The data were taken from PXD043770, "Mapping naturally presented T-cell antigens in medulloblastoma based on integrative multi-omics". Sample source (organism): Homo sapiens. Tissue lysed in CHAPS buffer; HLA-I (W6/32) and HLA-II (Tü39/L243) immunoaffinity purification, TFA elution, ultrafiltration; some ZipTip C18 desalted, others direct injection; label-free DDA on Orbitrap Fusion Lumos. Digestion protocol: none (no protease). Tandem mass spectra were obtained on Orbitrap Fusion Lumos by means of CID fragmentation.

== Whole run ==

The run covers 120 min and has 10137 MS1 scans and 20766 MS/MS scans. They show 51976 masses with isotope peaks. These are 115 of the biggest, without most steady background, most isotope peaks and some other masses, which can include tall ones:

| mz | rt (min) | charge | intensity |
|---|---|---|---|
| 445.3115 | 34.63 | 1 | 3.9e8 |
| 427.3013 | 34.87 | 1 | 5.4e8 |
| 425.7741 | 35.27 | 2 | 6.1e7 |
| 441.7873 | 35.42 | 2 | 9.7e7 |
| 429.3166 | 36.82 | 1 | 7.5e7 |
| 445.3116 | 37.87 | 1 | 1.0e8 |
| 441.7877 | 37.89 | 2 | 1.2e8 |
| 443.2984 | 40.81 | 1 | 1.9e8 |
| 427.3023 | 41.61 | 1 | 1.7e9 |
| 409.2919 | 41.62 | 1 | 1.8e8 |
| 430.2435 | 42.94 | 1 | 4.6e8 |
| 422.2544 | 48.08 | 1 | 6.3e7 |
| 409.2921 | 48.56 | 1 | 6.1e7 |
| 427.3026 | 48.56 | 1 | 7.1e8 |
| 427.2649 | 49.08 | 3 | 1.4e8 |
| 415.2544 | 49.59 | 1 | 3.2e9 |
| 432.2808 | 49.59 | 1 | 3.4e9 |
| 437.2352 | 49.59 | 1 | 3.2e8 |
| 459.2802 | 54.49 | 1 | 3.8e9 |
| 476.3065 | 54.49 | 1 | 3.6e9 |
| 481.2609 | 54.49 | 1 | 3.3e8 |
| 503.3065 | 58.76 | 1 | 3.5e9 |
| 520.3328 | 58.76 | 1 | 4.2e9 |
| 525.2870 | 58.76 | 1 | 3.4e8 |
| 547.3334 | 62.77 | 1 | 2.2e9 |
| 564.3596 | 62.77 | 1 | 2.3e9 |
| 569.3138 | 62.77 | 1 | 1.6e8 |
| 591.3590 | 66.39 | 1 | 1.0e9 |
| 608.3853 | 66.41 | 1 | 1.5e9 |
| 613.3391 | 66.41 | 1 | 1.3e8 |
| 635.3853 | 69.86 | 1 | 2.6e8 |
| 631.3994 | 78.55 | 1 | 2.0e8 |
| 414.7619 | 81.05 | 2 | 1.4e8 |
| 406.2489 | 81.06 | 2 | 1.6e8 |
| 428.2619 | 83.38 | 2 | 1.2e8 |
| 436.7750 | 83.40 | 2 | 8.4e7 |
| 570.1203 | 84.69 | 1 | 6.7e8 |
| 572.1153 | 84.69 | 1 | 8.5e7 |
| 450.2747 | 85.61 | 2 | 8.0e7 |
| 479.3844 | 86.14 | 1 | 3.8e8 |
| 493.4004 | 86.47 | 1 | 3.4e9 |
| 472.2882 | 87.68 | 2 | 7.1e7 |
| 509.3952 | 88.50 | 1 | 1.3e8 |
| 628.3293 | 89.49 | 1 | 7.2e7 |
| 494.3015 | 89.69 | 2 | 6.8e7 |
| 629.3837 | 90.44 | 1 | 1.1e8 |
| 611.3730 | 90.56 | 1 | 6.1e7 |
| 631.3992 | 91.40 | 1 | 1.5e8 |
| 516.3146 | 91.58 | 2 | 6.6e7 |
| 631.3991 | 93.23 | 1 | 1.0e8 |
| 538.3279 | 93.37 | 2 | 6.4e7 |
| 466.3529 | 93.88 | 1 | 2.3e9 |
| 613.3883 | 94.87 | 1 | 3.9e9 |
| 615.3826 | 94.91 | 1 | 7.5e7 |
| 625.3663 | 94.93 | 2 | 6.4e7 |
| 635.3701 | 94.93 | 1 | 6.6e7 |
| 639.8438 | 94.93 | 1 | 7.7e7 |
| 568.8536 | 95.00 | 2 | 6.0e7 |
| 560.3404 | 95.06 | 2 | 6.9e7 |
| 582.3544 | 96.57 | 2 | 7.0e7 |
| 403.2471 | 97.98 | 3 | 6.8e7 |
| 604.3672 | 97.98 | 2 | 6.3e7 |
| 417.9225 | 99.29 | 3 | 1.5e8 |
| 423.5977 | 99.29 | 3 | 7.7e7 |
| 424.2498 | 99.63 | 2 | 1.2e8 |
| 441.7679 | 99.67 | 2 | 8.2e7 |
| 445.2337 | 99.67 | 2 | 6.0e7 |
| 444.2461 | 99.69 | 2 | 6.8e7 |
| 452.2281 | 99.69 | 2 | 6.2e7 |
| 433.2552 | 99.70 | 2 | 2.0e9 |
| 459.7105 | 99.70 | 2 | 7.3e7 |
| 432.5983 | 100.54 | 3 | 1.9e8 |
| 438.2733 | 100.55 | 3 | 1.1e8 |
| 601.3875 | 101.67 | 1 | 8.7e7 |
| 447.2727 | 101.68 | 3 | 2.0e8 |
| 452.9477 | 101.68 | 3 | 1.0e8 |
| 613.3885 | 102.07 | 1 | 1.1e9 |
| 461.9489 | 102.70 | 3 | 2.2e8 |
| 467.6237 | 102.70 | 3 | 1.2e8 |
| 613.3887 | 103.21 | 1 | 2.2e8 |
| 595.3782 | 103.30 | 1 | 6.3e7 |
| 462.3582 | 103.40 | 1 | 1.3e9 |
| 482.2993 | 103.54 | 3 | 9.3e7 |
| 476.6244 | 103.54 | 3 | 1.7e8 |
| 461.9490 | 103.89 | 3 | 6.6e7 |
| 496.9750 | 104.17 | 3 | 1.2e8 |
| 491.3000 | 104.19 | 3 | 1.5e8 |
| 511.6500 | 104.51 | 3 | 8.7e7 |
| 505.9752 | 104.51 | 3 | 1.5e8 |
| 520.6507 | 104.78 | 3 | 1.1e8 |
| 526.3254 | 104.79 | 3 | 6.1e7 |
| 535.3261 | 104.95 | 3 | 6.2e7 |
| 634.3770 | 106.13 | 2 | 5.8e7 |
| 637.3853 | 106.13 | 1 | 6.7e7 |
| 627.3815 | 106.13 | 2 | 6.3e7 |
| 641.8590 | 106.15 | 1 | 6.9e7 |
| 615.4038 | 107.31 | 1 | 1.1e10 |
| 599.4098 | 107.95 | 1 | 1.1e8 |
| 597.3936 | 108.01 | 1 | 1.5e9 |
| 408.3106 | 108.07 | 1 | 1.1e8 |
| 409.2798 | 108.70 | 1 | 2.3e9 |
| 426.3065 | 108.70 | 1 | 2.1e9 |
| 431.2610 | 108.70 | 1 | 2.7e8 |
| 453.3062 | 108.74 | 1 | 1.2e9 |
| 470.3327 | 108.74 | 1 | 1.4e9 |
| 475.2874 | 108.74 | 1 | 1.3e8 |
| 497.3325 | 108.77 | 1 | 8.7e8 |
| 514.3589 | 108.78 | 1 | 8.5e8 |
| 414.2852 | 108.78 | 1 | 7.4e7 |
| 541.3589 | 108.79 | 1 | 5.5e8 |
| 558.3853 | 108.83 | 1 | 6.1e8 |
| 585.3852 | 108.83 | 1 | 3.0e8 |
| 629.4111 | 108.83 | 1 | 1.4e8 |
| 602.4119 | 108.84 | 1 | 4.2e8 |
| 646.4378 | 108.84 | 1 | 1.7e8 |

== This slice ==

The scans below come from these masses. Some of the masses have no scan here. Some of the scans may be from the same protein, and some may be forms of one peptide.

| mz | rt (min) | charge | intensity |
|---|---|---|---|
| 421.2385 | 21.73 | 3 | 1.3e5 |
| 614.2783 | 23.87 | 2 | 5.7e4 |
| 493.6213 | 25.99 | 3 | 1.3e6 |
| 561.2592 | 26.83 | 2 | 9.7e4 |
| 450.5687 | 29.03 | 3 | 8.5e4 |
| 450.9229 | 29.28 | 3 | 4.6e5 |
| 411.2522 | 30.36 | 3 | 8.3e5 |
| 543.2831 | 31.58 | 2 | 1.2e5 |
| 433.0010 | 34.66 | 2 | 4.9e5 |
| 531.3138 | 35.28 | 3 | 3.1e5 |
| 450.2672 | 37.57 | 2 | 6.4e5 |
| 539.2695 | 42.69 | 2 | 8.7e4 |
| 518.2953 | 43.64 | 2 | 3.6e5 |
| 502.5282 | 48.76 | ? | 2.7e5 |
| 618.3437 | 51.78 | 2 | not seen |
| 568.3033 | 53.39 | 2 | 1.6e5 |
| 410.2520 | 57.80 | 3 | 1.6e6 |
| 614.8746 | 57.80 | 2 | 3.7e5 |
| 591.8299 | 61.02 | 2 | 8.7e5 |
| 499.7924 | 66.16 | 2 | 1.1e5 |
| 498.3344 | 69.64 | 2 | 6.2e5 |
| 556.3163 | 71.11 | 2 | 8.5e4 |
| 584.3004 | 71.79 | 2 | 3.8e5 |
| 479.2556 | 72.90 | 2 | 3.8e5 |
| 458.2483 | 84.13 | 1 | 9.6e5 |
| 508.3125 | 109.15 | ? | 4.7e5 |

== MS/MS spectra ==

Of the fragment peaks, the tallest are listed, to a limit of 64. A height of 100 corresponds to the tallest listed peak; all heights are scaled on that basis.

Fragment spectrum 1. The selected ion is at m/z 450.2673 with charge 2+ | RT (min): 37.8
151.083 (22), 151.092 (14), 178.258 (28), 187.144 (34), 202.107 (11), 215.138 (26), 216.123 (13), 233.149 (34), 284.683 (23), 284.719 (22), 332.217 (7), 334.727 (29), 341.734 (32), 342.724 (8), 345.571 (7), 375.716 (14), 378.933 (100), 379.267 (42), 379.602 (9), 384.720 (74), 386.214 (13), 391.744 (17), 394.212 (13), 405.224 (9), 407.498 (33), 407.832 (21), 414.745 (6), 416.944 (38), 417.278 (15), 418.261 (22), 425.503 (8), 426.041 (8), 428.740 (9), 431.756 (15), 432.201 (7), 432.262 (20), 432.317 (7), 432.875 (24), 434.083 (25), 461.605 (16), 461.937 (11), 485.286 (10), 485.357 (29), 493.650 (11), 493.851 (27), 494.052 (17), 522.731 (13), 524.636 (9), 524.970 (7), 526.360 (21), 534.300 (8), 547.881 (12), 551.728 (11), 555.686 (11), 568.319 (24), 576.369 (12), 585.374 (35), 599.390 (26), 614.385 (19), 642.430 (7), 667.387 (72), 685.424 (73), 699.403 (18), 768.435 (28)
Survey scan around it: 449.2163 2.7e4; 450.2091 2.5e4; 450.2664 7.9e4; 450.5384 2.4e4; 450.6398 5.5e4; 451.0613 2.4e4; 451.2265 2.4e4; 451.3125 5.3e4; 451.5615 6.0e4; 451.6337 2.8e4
Candidates, best first: unknown

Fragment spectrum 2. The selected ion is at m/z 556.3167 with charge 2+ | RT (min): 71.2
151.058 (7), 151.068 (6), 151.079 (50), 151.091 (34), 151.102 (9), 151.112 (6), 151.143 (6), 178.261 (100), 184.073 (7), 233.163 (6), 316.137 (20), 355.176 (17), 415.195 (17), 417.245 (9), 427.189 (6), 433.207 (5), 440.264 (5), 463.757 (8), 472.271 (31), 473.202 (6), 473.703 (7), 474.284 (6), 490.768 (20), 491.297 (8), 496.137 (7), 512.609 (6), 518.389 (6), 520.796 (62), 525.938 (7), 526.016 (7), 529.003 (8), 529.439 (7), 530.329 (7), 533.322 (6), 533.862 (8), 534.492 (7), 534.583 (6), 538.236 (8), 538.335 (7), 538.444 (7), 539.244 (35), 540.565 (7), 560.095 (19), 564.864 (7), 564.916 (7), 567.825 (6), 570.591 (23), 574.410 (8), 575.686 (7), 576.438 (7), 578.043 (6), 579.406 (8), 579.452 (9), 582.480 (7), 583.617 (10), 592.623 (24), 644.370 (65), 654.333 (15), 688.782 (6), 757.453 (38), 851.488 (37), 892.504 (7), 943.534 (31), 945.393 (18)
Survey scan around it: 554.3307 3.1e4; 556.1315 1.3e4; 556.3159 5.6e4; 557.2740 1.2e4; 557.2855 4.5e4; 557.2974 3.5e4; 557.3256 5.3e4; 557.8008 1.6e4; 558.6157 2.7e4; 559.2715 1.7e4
Candidates, best first:
#1 APWLNLREL	0.99
From: Monocyte to macrophage differentiation factor 2 (MMD2, Q8IY49) (or a close relative)
Identified fragments: {"b3": 355.176, "y3": 417.245, "y7-17^2": 463.757, "y7^2": 472.271, "b8^2": 490.768, "y8^2": 520.796, "y4": 530.329, "y5": 644.370, "y6": 757.453, "b7": 851.488, "y7": 943.534}

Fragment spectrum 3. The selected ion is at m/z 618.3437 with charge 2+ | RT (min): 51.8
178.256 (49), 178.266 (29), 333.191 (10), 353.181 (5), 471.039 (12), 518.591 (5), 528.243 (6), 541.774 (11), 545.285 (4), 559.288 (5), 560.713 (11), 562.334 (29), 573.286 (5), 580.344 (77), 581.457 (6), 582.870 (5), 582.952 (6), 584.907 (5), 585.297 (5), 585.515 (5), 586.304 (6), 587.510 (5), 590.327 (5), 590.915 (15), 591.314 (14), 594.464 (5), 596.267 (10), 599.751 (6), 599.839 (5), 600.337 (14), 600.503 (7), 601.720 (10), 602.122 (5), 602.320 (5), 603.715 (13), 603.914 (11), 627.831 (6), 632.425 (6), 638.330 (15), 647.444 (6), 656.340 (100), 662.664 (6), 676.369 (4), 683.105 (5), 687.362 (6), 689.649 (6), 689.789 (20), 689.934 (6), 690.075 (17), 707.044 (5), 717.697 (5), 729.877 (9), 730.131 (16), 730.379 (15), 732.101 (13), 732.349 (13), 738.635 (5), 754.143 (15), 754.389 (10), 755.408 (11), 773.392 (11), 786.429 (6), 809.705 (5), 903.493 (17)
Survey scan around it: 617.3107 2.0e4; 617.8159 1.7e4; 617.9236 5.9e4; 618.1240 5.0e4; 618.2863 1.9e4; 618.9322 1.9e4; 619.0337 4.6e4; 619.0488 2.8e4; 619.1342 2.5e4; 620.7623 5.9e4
Candidates, best first:
#1 (pyro)-QLQKVPPEWK	0.99
From: Fibrinogen alpha chain (FGA, P02671)
Identified fragments: {"y2": 333.191, "b3": 353.181, "b9^2": 545.285, "y4": 559.288, "b5-18": 562.334, "b5": 580.344, "y5-18": 638.330, "y5": 656.340, "y6": 755.408, "b8": 903.493}

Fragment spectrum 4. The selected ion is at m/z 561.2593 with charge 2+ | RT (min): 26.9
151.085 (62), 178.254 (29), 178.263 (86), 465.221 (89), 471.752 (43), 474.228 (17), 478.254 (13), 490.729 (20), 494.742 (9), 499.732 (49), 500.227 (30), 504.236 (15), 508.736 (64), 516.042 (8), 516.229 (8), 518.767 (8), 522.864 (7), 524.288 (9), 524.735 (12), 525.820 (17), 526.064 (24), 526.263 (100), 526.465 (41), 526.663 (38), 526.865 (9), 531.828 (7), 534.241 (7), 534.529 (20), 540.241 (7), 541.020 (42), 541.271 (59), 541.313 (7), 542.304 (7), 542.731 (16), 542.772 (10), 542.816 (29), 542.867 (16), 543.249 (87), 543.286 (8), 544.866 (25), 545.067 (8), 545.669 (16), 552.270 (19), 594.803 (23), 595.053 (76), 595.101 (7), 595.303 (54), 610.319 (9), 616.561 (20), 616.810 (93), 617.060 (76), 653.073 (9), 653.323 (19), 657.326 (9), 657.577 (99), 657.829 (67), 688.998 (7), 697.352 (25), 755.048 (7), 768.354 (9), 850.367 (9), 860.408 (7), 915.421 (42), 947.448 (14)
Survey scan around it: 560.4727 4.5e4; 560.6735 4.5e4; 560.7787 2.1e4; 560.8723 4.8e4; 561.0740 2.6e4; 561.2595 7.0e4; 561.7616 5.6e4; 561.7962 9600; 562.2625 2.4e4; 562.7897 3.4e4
Candidates, best first:
#1 SSSYSKQFTS	0.99
From: Fibrinogen alpha chain (FGA, P02671)
Identified fragments: {"y8-18^2": 465.221, "y8^2": 474.228, "b9-18^2": 499.732, "b9-17^2": 500.227, "b9^2": 508.736, "y5": 610.319, "y6": 697.352, "b7": 768.354, "y7": 860.408, "b8": 915.421, "y8": 947.448}

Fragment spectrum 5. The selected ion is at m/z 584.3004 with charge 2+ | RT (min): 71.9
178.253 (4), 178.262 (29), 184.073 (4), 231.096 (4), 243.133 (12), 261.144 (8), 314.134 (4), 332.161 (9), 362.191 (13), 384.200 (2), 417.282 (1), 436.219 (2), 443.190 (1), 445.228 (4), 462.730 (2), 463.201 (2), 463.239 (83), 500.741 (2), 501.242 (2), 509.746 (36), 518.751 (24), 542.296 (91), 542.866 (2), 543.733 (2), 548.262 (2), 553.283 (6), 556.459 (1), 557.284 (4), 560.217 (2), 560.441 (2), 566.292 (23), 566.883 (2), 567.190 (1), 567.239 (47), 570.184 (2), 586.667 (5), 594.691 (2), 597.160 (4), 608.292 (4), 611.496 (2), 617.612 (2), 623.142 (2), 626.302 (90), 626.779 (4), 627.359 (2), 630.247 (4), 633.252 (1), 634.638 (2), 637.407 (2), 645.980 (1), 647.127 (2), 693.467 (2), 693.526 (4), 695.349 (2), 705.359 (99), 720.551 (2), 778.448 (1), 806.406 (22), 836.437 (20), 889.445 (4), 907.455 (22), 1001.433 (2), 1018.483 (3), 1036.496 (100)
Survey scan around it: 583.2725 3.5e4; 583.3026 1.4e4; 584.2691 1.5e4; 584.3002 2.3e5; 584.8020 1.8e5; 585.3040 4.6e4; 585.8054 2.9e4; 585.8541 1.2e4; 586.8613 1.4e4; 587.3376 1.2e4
Candidates, best first:
#1 APYPLYTTEL	0.99
From: RNA-binding protein with multiple splicing 2 (RBPMS2, Q6ZRY4)
Identified fragments: {"internal TE": 231.096, "y2-18": 243.133, "y2": 261.144, "b3": 332.161, "y3": 362.191, "y4-18": 445.228, "y4": 463.239, "b5": 542.296, "y5-18": 608.292, "y5": 626.302, "b6": 705.359, "b7": 806.406, "y7": 836.437, "b8-18": 889.445, "b8": 907.455, "b9-18": 1018.483, "b9": 1036.496}

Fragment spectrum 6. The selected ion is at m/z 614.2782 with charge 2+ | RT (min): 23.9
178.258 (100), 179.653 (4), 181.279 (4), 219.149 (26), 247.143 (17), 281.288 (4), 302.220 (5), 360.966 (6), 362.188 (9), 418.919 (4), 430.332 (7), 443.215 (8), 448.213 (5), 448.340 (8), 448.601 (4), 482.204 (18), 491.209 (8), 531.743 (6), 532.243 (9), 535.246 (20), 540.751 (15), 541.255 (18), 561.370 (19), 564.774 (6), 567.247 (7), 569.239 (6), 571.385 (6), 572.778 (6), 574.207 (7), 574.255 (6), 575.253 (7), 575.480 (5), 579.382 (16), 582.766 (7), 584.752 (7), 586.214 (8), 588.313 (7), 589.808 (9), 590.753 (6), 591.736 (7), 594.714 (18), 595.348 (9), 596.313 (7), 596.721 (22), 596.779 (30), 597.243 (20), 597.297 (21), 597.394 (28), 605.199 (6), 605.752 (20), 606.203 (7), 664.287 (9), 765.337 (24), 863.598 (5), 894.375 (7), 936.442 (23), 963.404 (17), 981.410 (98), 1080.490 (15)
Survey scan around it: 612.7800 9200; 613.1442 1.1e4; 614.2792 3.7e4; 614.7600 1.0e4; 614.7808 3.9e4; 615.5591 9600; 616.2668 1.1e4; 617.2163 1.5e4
Candidates, best first:
#1 FVSETESRGSE	0.99
From: Fibrinogen alpha chain (FGA, P02671)
Identified fragments: {"a2": 219.149, "b2": 247.143, "y4": 448.213, "y9-18^2": 482.204, "y9^2": 491.209, "b10-18^2": 531.743, "b10-17^2": 532.243, "y5": 535.246, "b10^2": 540.751, "b10^2 13C": 541.255, "y6": 664.287, "y7": 765.337, "y8": 894.375, "b8": 936.442, "y9-18": 963.404, "y9": 981.410, "b10": 1080.490}

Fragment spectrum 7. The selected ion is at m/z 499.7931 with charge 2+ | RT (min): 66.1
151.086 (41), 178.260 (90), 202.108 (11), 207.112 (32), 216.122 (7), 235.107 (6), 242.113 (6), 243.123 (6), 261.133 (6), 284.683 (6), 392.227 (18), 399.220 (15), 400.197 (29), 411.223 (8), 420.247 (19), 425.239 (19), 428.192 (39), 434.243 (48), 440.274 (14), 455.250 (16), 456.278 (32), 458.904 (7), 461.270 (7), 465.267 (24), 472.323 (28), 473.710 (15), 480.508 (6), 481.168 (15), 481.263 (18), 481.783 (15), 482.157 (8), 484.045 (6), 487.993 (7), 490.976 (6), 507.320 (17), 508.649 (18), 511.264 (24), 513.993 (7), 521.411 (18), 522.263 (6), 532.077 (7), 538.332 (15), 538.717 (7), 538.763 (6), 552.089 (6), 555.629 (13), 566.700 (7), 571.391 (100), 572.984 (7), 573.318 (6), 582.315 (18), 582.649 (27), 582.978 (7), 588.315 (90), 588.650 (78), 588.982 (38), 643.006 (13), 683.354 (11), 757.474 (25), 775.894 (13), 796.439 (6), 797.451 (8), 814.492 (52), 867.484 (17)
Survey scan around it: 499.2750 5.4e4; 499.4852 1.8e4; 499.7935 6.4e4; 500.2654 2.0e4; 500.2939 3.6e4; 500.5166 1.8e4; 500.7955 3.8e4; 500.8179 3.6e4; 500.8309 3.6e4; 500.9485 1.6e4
Candidates, best first:
#1 SPGWVRLAL	0.99
From: Vitamin K epoxide reductase complex subunit 1 (VKORC1, Q9BQB6)
Identified fragments: {"b3": 242.113, "a4": 400.197, "b8-18^2": 425.239, "b4": 428.192, "b8^2": 434.243, "y8^2": 456.278, "y4": 472.323, "y5": 571.391, "b6": 683.354, "y6": 757.474, "b7": 796.439, "y7": 814.492, "b8": 867.484}

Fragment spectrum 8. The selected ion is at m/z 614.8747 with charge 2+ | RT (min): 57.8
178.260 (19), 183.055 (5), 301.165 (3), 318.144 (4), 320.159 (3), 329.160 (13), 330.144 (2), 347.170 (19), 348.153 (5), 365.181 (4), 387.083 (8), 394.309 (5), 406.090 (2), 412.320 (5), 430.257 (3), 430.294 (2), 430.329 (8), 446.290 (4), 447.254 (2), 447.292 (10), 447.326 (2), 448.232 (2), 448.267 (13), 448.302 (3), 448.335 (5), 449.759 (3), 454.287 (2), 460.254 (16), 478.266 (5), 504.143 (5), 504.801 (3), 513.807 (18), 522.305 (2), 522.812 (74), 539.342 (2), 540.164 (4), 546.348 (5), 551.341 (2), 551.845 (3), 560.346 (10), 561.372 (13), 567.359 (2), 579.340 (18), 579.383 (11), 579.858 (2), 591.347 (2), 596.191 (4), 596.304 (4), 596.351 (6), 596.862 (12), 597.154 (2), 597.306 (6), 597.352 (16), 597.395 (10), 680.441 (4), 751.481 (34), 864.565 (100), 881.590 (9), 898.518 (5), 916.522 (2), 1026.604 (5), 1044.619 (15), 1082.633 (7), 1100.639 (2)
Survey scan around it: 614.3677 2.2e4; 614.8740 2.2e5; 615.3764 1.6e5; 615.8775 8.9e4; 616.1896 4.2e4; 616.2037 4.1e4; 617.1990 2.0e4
Candidates, best first:
#1 IPRASLLLSKM	0.85
#2 other	0.15
From: AP-5 complex subunit zeta-1 (AP5Z1, O43299)
Identified fragments: {"y3-18": 347.170, "y3-17": 348.153, "y3": 365.181, "y4-18": 460.254, "y4": 478.266, "y5": 591.347, "b7": 751.481, "b8": 864.565}

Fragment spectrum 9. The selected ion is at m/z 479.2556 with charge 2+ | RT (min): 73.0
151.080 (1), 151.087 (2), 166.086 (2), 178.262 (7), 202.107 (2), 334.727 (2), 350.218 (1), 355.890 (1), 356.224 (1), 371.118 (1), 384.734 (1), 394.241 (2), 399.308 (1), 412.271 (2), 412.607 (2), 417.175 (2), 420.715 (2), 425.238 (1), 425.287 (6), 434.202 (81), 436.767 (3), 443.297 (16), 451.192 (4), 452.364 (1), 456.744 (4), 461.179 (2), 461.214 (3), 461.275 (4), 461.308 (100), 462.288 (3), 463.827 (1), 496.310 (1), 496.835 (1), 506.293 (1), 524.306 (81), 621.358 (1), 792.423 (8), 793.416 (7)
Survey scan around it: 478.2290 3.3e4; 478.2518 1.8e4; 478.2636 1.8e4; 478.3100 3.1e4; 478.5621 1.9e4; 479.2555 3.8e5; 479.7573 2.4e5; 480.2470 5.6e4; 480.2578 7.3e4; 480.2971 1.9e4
Candidates, best first:
#1 VPDLVPGNF	0.98
From: Fibrinogen alpha chain (FGA, P02671)
Identified fragments: {"y1": 166.086, "y4-17": 417.175, "b4": 425.238, "y4": 434.202, "a5": 496.310, "b5-18": 506.293, "b5": 524.306, "b6": 621.358, "b8": 792.423}

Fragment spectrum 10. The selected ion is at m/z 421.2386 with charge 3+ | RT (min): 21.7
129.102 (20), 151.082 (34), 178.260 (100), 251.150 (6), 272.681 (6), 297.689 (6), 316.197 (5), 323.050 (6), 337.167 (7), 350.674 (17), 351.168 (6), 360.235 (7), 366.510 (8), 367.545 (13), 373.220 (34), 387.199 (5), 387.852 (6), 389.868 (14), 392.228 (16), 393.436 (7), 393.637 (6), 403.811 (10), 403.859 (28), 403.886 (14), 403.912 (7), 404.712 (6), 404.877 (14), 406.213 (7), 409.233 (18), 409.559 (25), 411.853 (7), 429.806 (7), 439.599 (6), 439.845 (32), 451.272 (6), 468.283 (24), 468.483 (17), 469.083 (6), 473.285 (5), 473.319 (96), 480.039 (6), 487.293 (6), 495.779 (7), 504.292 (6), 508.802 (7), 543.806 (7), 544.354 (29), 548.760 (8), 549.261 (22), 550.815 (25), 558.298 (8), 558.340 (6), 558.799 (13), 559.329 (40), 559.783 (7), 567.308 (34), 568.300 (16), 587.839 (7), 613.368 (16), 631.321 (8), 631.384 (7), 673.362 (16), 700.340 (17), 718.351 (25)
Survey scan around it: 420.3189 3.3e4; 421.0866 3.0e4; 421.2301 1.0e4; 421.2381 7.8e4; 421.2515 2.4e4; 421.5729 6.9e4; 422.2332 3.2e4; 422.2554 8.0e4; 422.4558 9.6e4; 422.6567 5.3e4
Candidates, best first:
#1 SGPKFNSAIRGK	0.99
From: RNA-binding protein 39 (RBM39, Q14498)
Identified fragments: {"y1-18": 129.102, "y5^2": 272.681, "y6^2": 316.197, "b7-18^2": 350.674, "b7-17^2": 351.168, "y3": 360.235, "y7^2": 373.220, "y11^3": 392.228, "y4": 473.319, "y5": 544.354, "y10-17^2": 550.815, "b11^2": 558.298, "y10^2": 559.329, "y11^2": 587.839, "y6-18": 613.368, "b6": 631.321, "y6": 631.384, "b7-18": 700.340, "b7": 718.351}

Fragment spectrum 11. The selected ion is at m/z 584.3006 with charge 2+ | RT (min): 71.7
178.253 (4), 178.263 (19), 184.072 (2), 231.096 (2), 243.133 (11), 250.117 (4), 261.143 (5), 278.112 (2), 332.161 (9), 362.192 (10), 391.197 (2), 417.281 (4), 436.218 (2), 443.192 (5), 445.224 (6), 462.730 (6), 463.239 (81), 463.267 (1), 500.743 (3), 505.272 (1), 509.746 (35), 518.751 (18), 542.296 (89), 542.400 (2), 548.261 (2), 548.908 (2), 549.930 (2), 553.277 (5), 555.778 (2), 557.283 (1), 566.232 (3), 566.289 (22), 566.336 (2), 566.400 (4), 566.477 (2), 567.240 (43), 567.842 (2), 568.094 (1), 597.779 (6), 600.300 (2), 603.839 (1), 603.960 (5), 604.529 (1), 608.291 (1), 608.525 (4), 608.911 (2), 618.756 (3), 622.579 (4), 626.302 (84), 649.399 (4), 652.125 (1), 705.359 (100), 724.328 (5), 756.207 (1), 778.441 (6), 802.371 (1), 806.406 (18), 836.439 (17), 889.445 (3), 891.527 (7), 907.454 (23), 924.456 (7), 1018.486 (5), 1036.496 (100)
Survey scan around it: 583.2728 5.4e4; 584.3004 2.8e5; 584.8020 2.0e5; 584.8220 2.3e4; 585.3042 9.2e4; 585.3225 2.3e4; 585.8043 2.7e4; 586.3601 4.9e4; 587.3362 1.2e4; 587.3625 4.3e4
The same precursor as scan 5 and at about the same time. The peaks in common include scan 5's b7, b8, b9, y2, y3, y4, y5 and y7.
Candidates, best first:
#1 APYPLYTTEL	0.99
From: RNA-binding protein with multiple splicing 2 (RBPMS2, Q6ZRY4)
Identified fragments: {"internal TE": 231.096, "y2-18": 243.133, "y2": 261.143, "b3": 332.161, "y3": 362.192, "y4-18": 445.224, "y4": 463.239, "b5": 542.296, "y5-18": 608.291, "y5": 626.302, "b6": 705.359, "b7": 806.406, "y7": 836.439, "b8-18": 889.445, "b8": 907.454, "b9-18": 1018.486, "b9": 1036.496}
Probable second peptide in the scan: NYIEFTRIL (2+, m/z 584.82): b2 278.112, b3 391.197, y5 649.399, y6 778.441, y7 891.527, b7 924.456

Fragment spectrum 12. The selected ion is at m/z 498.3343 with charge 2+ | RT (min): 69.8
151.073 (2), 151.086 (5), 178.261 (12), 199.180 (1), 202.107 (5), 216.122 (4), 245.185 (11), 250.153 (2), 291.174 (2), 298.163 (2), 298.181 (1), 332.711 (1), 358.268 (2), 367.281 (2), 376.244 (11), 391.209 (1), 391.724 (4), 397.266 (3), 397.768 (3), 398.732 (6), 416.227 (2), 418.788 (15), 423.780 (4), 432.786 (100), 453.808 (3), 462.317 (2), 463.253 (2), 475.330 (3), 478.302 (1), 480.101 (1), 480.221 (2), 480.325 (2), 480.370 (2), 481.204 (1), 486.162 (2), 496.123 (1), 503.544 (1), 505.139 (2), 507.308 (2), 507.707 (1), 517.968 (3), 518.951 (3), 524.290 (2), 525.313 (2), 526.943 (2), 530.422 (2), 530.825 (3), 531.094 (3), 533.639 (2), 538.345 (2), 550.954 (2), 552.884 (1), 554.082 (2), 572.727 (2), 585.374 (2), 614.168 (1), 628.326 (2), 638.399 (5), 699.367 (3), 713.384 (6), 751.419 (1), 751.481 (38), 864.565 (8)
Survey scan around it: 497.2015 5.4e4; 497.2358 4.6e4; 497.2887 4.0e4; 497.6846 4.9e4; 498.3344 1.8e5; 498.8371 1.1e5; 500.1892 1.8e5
Candidates, best first:
#1 LIPRASLLL	0.85
#2 APRTVLLLL	0.10
The evidence is split between these peptides.
From: AP-5 complex subunit zeta-1 (AP5Z1, O43299)
Identified fragments (first sequence): {"a2": 199.180, "y2": 245.185, "y3": 358.268, "b7^2": 376.244, "b8-18^2": 423.780, "b8^2": 432.786, "b4-18": 462.317, "b4": 480.325, "internal PRASL": 525.313, "b6": 638.399, "b7": 751.481, "b8": 864.565}

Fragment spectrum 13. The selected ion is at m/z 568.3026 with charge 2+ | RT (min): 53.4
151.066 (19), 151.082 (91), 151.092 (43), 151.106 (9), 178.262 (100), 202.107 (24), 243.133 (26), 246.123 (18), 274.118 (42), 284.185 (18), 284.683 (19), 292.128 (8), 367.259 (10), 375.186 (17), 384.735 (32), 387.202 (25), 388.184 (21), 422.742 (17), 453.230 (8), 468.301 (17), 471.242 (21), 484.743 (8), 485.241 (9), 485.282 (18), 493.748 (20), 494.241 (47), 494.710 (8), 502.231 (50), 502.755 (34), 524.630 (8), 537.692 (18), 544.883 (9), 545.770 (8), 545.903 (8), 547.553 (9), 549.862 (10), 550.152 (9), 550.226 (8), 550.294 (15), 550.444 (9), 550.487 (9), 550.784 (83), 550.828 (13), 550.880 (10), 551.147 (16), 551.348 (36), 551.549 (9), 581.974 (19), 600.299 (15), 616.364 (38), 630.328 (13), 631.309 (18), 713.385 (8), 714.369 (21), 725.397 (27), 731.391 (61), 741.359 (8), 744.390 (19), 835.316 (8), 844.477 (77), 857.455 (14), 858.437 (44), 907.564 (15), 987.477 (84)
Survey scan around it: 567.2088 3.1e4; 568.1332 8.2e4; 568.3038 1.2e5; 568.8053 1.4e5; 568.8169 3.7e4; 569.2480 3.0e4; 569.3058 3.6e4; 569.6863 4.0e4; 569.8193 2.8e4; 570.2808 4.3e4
Candidates, best first:
#1 QYIDKLNEL	0.99
From: Girdin (CCDC88A, Q3V6T2)
Identified fragments: {"y2-18": 243.133, "b2-18": 274.118, "b2": 292.128, "y3": 375.186, "b3-18": 387.202, "b3-17": 388.184, "y7^2": 422.742, "y4-17": 471.242, "b8-18^2": 493.748, "b8-17^2": 494.241, "b4-18": 502.231, "b8^2": 502.755, "y5": 616.364, "b5-18": 630.328, "b5-17": 631.309, "y6-18": 713.385, "y6-17": 714.369, "y6": 731.391, "b6-17": 744.390, "y7": 844.477, "b7-18": 857.455, "b7-17": 858.437, "b8-17": 987.477}

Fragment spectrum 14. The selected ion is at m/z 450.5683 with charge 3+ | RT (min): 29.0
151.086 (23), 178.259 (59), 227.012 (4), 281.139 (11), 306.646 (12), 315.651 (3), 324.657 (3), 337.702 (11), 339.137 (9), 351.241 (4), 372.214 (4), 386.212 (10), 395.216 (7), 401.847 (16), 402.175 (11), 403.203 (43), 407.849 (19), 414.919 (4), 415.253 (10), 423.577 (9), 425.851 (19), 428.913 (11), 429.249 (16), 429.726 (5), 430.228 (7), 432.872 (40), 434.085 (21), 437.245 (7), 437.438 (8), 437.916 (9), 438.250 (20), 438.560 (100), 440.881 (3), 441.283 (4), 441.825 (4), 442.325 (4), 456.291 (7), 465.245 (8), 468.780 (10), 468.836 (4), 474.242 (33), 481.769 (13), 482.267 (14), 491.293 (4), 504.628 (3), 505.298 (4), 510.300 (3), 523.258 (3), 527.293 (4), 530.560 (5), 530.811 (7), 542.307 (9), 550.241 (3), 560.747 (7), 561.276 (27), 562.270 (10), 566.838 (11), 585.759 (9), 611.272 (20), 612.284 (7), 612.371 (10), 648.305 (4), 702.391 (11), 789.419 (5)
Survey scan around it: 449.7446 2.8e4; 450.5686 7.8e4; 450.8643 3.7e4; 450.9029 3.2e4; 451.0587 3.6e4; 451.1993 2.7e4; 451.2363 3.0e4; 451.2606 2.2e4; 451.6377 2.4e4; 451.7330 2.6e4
Candidates, best first:
#1 ILRGDFSSANNR	0.90
From: Fibrinogen alpha chain (FGA, P02671)
Identified fragments: {"y5^2": 281.139, "y6-18^2": 315.651, "y6^2": 324.657, "b7-18^2": 386.212, "b7^2": 395.216, "y3": 403.203, "b8-18^2": 429.726, "b9-18^2": 465.245, "y4": 474.242, "y5": 561.276, "y10^2": 562.270, "y6": 648.305, "b6": 702.391, "b7": 789.419}

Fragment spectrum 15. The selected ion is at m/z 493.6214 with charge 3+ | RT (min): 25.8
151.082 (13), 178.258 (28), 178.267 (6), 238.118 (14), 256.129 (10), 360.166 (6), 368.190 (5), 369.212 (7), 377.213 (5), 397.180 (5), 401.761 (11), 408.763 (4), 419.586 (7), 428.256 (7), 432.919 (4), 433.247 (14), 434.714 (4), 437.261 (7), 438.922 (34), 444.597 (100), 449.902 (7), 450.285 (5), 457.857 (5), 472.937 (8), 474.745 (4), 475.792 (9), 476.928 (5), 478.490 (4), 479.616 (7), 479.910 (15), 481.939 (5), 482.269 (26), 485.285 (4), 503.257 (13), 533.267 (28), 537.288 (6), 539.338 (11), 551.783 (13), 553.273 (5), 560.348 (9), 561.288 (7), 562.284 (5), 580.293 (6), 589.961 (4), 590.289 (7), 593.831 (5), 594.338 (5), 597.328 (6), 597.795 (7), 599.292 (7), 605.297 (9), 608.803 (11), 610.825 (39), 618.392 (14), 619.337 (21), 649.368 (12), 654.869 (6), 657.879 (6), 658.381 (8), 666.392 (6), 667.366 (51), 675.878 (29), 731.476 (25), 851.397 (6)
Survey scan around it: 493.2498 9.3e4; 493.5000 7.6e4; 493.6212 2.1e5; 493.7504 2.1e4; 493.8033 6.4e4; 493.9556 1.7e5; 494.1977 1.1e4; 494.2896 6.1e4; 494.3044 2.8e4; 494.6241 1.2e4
Candidates, best first:
#1 KIVYRRFRHGF	0.90
From: Large ribosomal subunit protein eL37 (RPL37, P61927)
Identified fragments: {"y3": 360.166, "b6^2": 408.763, "b8^2": 560.348, "y8-17^2": 561.288, "y9-17^2": 610.825, "y9^2": 619.337, "y10-17^2": 667.366, "y10^2": 675.878}

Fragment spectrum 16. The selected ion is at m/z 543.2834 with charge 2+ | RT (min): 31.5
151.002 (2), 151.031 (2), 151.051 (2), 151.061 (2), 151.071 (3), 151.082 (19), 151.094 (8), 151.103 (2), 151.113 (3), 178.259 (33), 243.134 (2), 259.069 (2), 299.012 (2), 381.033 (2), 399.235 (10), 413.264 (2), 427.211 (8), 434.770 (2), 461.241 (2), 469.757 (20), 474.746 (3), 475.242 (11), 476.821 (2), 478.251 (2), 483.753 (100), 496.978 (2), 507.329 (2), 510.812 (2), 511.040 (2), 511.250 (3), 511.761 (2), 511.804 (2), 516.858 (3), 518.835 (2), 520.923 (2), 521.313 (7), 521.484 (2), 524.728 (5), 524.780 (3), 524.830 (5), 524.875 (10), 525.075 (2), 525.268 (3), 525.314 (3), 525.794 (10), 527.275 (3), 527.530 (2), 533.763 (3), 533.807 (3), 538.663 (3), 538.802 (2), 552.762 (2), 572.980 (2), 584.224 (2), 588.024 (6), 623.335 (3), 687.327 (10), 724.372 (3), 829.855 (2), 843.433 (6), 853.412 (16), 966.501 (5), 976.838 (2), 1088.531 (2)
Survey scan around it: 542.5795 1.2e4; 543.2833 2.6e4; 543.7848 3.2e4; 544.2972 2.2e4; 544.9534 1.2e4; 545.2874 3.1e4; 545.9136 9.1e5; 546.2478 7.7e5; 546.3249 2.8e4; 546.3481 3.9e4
Candidates, best first:
#1 LERPGGNEIT	0.98
From: Fibrinogen alpha chain (FGA, P02671)
Identified fragments: {"b2": 243.134, "b3": 399.235, "b8^2": 427.211, "b9-18^2": 474.746, "b9-17^2": 475.242, "b9^2": 483.753, "y7": 687.327, "b7": 724.372, "y8": 843.433, "b8": 853.412, "b9": 966.501}

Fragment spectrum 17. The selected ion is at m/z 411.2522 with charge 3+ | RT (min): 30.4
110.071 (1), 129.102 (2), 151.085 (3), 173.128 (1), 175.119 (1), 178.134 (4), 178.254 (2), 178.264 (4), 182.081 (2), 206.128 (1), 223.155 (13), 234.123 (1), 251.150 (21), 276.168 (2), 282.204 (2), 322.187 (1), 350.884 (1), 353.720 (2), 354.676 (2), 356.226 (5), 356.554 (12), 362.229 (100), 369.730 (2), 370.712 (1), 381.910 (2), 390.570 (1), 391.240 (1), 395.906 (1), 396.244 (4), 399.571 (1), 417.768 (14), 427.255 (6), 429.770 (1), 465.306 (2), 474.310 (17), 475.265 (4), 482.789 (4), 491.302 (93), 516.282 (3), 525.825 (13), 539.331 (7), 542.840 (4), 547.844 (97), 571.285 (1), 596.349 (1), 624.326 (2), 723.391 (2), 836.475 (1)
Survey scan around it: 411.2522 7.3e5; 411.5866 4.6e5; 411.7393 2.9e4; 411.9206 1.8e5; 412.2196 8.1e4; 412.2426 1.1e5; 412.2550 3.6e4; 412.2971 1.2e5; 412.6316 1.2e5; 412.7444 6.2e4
Candidates, best first:
#1 HLKIVYRRF	0.99
From: Large ribosomal subunit protein eL37 (RPL37, P61927)
Identified fragments: {"imm H": 110.071, "a2": 223.155, "b2": 251.150, "y2": 322.187, "y5^2": 370.712, "y6^2": 427.255, "y7-17^2": 482.789, "y7^2": 491.302, "y8-17^2": 539.331, "y8^2": 547.844, "y4-17": 624.326, "y5-17": 723.391, "y6-17": 836.475}

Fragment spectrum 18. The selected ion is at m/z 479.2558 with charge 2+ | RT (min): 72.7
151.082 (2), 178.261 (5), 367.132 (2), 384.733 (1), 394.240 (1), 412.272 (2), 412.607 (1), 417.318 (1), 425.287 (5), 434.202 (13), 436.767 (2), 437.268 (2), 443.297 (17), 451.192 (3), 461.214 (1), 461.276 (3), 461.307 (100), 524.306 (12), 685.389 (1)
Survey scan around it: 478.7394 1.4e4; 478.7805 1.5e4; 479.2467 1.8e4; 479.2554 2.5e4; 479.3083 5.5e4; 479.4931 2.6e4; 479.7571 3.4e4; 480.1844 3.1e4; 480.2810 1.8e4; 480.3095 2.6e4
Candidates, best first:
#1 VPDLVPGNF	0.60
#2 other	0.40
From: Fibrinogen alpha chain (FGA, P02671), if the peptide is right
Identified fragments: {"y4": 434.202, "b5": 524.306}

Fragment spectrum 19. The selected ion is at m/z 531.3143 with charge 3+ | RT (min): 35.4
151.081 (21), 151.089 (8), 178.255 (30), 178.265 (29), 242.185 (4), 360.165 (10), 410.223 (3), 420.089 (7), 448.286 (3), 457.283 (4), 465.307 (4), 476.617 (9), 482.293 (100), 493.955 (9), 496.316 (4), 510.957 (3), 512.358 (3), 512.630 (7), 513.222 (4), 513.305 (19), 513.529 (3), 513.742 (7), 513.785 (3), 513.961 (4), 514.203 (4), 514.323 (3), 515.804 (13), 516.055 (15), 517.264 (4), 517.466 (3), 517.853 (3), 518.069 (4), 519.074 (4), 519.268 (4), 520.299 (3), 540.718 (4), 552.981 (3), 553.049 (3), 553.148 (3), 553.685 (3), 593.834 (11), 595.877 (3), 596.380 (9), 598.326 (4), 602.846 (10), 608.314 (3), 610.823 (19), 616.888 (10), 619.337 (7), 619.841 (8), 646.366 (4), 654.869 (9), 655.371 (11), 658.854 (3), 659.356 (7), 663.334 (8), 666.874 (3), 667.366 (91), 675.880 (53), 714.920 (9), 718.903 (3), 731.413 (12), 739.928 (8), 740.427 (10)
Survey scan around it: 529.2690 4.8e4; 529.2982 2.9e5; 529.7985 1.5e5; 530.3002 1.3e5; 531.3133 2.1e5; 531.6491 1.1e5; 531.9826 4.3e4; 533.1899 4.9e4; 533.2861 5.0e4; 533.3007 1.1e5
Relative to scan 15, this peptide measures about 113.08 Da heavier. Recurring here: that scan's y3, y9^2 and y10^2. Moved by the same mass, divided by the ion's charge: that scan's b6^2 to 465.307 (b7^2 here), b8^2 to 616.888 (b9^2 here).
Candidates, best first:
#1 LKIVYRRFRHGF	0.99
From: Large ribosomal subunit protein eL37 (RPL37, P61927)
Identified fragments: {"b2": 242.185, "y3": 360.165, "y6^2": 410.223, "b7^2": 465.307, "y9-17^2": 610.823, "b9^2": 616.888, "y9^2": 619.337, "y9^2 13C": 619.841, "y5": 663.334, "y10-17^2": 667.366, "y10^2": 675.880, "y11-17^2": 731.413, "y11^2": 739.928, "y11^2 13C": 740.427}

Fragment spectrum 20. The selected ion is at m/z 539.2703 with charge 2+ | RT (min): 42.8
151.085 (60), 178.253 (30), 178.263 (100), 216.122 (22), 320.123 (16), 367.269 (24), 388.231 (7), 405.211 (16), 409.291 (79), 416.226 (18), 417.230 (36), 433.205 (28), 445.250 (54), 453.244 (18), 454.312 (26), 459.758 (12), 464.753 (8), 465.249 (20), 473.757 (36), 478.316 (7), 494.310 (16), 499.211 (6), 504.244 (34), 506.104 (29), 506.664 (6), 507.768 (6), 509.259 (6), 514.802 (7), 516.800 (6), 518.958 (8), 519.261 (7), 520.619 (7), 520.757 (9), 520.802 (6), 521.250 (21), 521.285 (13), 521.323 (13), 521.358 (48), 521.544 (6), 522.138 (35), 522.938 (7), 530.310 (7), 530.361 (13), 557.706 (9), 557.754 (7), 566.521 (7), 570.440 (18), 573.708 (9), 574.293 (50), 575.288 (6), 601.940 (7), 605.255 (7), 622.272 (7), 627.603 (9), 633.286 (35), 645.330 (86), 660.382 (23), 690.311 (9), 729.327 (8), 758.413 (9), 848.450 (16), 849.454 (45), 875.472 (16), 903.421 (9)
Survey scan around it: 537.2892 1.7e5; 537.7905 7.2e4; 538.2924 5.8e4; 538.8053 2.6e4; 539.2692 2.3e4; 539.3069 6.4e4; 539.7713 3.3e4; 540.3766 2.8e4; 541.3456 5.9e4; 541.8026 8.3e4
Candidates, best first:
#1 GDFLAEGGGVR	0.99
From: Fibrinogen alpha chain (FGA, P02671)
Identified fragments: {"b3": 320.123, "y4": 388.231, "a4": 405.211, "b4": 433.205, "y5": 445.250, "y9^2": 453.244, "b5": 504.244, "y6": 574.293, "b6": 633.286, "y7": 645.330, "b7": 690.311, "y8": 758.413, "b10": 903.421}

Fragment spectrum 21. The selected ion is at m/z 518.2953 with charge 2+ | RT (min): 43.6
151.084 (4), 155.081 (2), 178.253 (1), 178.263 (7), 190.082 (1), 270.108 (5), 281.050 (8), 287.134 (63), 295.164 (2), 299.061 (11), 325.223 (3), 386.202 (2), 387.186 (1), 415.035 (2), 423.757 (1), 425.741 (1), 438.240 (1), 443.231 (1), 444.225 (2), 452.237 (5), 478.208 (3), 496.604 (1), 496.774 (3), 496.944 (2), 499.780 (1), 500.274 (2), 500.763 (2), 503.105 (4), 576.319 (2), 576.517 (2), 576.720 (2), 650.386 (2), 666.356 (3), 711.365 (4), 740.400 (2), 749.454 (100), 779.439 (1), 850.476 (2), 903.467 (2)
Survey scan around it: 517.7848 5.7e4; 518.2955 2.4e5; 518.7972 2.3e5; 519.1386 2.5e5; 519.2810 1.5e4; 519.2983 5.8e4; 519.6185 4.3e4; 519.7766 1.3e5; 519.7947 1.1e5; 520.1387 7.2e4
Candidates, best first:
#1 KPVPDLVPGN	0.90
From: Fibrinogen alpha chain (FGA, P02671)
Identified fragments: {"internal PG": 155.081, "y2": 190.082, "y3-17": 270.108, "y3": 287.134, "b3": 325.223, "y4": 386.202, "b8^2": 423.757, "b6": 650.386, "y7": 711.365, "b7": 749.454}

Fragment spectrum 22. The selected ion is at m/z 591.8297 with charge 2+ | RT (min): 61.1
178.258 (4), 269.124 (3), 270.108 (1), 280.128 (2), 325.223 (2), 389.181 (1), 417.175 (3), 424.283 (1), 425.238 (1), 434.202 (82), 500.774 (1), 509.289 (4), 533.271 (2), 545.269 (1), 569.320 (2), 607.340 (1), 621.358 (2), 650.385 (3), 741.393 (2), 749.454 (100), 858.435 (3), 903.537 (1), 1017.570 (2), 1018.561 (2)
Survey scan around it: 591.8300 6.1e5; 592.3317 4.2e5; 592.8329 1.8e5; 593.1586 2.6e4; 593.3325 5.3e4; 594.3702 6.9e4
Compared with scan 21, the neutral mass is about 147.07 Da heavier. The peaks in common include that scan's b3, b6 and b7. Shifted by that mass: scan 21's y3 to 434.202 (y4 here), y4 to 533.271 (y5 here), y7 to 858.435 (y8 here).
Candidates, best first:
#1 KPVPDLVPGNF	0.99
From: Fibrinogen alpha chain (FGA, P02671)
Identified fragments: {"internal PGN": 269.124, "y2": 280.128, "b3": 325.223, "y4-17": 417.175, "internal VPDL": 425.238, "y4": 434.202, "b10-17^2": 500.774, "b10^2": 509.289, "y5": 533.271, "internal PVPDLV": 621.358, "b6": 650.385, "b7": 749.454, "y8": 858.435, "b10": 1017.570}

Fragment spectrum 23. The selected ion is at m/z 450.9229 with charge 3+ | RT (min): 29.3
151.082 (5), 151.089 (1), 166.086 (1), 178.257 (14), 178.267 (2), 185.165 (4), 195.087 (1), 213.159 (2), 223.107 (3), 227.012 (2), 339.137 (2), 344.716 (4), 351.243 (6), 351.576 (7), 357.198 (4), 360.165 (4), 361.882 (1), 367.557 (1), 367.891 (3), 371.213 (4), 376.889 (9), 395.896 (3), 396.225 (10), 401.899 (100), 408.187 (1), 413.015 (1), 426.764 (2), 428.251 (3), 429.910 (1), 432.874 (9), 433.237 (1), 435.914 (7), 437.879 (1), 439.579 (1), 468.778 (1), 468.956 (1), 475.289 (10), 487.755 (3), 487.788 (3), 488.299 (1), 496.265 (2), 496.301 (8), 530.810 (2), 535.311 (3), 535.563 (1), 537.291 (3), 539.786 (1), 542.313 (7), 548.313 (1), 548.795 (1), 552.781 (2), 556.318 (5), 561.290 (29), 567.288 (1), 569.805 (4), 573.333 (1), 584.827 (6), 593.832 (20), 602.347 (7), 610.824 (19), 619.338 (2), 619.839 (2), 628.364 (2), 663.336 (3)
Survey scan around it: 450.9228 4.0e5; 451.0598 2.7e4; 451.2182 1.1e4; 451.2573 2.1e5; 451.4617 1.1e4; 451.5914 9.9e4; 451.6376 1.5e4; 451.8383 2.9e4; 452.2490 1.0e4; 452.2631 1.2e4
Against scan 15, the neutral mass is about 128.10 Da lighter. Shared peaks include scan 15's y3 and y9^2. Moved by the same mass, divided by the ion's charge: scan 15's b6^2 to 344.716 (b5^2 here), b8^2 to 496.301 (b7^2 here).
Candidates, best first:
#1 IVYRRFRHGF	0.99
From: Large ribosomal subunit protein eL37 (RPL37, P61927)
Identified fragments: {"y1": 166.086, "a2": 185.165, "b2": 213.159, "y2": 223.107, "b5^2": 344.716, "y3": 360.165, "b7-17^2": 487.788, "b7^2": 496.301, "b8-17^2": 556.318, "y8-17^2": 561.290, "y8^2": 569.805, "b9-17^2": 584.827, "y9-17^2": 610.824, "y9^2": 619.338, "y9^2 13C": 619.839, "y5": 663.336}

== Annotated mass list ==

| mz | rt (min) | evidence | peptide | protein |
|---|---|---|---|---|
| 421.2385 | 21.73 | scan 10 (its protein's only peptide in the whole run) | SGPKFNSAIRGK | RBM39 (rests on one peptide) |
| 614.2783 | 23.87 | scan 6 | FVSETESRGSE | FGA |
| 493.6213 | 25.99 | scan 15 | KIVYRRFRHGF | RPL37 |
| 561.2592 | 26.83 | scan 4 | SSSYSKQFTS | FGA |
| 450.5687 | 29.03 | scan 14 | ILRGDFSSANNR | FGA |
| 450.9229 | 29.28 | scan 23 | IVYRRFRHGF | RPL37 |
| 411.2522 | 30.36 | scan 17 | HLKIVYRRF | RPL37 |
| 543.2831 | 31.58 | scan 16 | LERPGGNEIT | FGA |
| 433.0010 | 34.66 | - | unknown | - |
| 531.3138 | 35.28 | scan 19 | LKIVYRRFRHGF | RPL37 |
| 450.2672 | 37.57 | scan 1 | unknown | - |
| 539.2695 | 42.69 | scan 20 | GDFLAEGGGVR | FGA |
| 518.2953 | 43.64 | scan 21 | KPVPDLVPGN | FGA |
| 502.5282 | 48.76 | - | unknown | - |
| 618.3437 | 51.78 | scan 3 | (pyro)-QLQKVPPEWK | FGA |
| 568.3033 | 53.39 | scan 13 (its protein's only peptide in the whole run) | QYIDKLNEL | CCDC88A (rests on one peptide) |
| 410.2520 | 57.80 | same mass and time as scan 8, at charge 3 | IPRASLLLSKM | AP5Z1 |
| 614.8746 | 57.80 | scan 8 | IPRASLLLSKM | AP5Z1 |
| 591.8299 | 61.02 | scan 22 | KPVPDLVPGNF | FGA |
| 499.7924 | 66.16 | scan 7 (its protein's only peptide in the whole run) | SPGWVRLAL | VKORC1 (rests on one peptide) |
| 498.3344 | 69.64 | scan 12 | LIPRASLLL | AP5Z1 |
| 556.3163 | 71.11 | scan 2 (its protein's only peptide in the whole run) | APWLNLREL | MMD2 (or a close relative) (rests on one peptide) |
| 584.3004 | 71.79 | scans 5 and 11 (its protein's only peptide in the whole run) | APYPLYTTEL | RBPMS2 (rests on one peptide) |
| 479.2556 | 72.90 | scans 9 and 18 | VPDLVPGNF | FGA |
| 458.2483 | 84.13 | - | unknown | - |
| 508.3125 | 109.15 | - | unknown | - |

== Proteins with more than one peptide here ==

- Scans 3, 4, 6, 9, 14, 16, 20, 21 and 22: 9 peptides of Fibrinogen alpha chain (FGA, P02671). These scans cover residues 25-35, 112-123, 227-237, 240-249, 261-270, 540-550 and 576-585 of its 866 residues. Scan 18 may belong here too.
- Scans 8 and 12: 2 peptides of AP-5 complex subunit zeta-1 (AP5Z1, O43299). These scans cover residues 715-726 of its 807 residues.
- Scans 15, 17, 19 and 23: 4 peptides of Large ribosomal subunit protein eL37 (RPL37, P61927). These scans cover residues 66-78 of its 97 residues.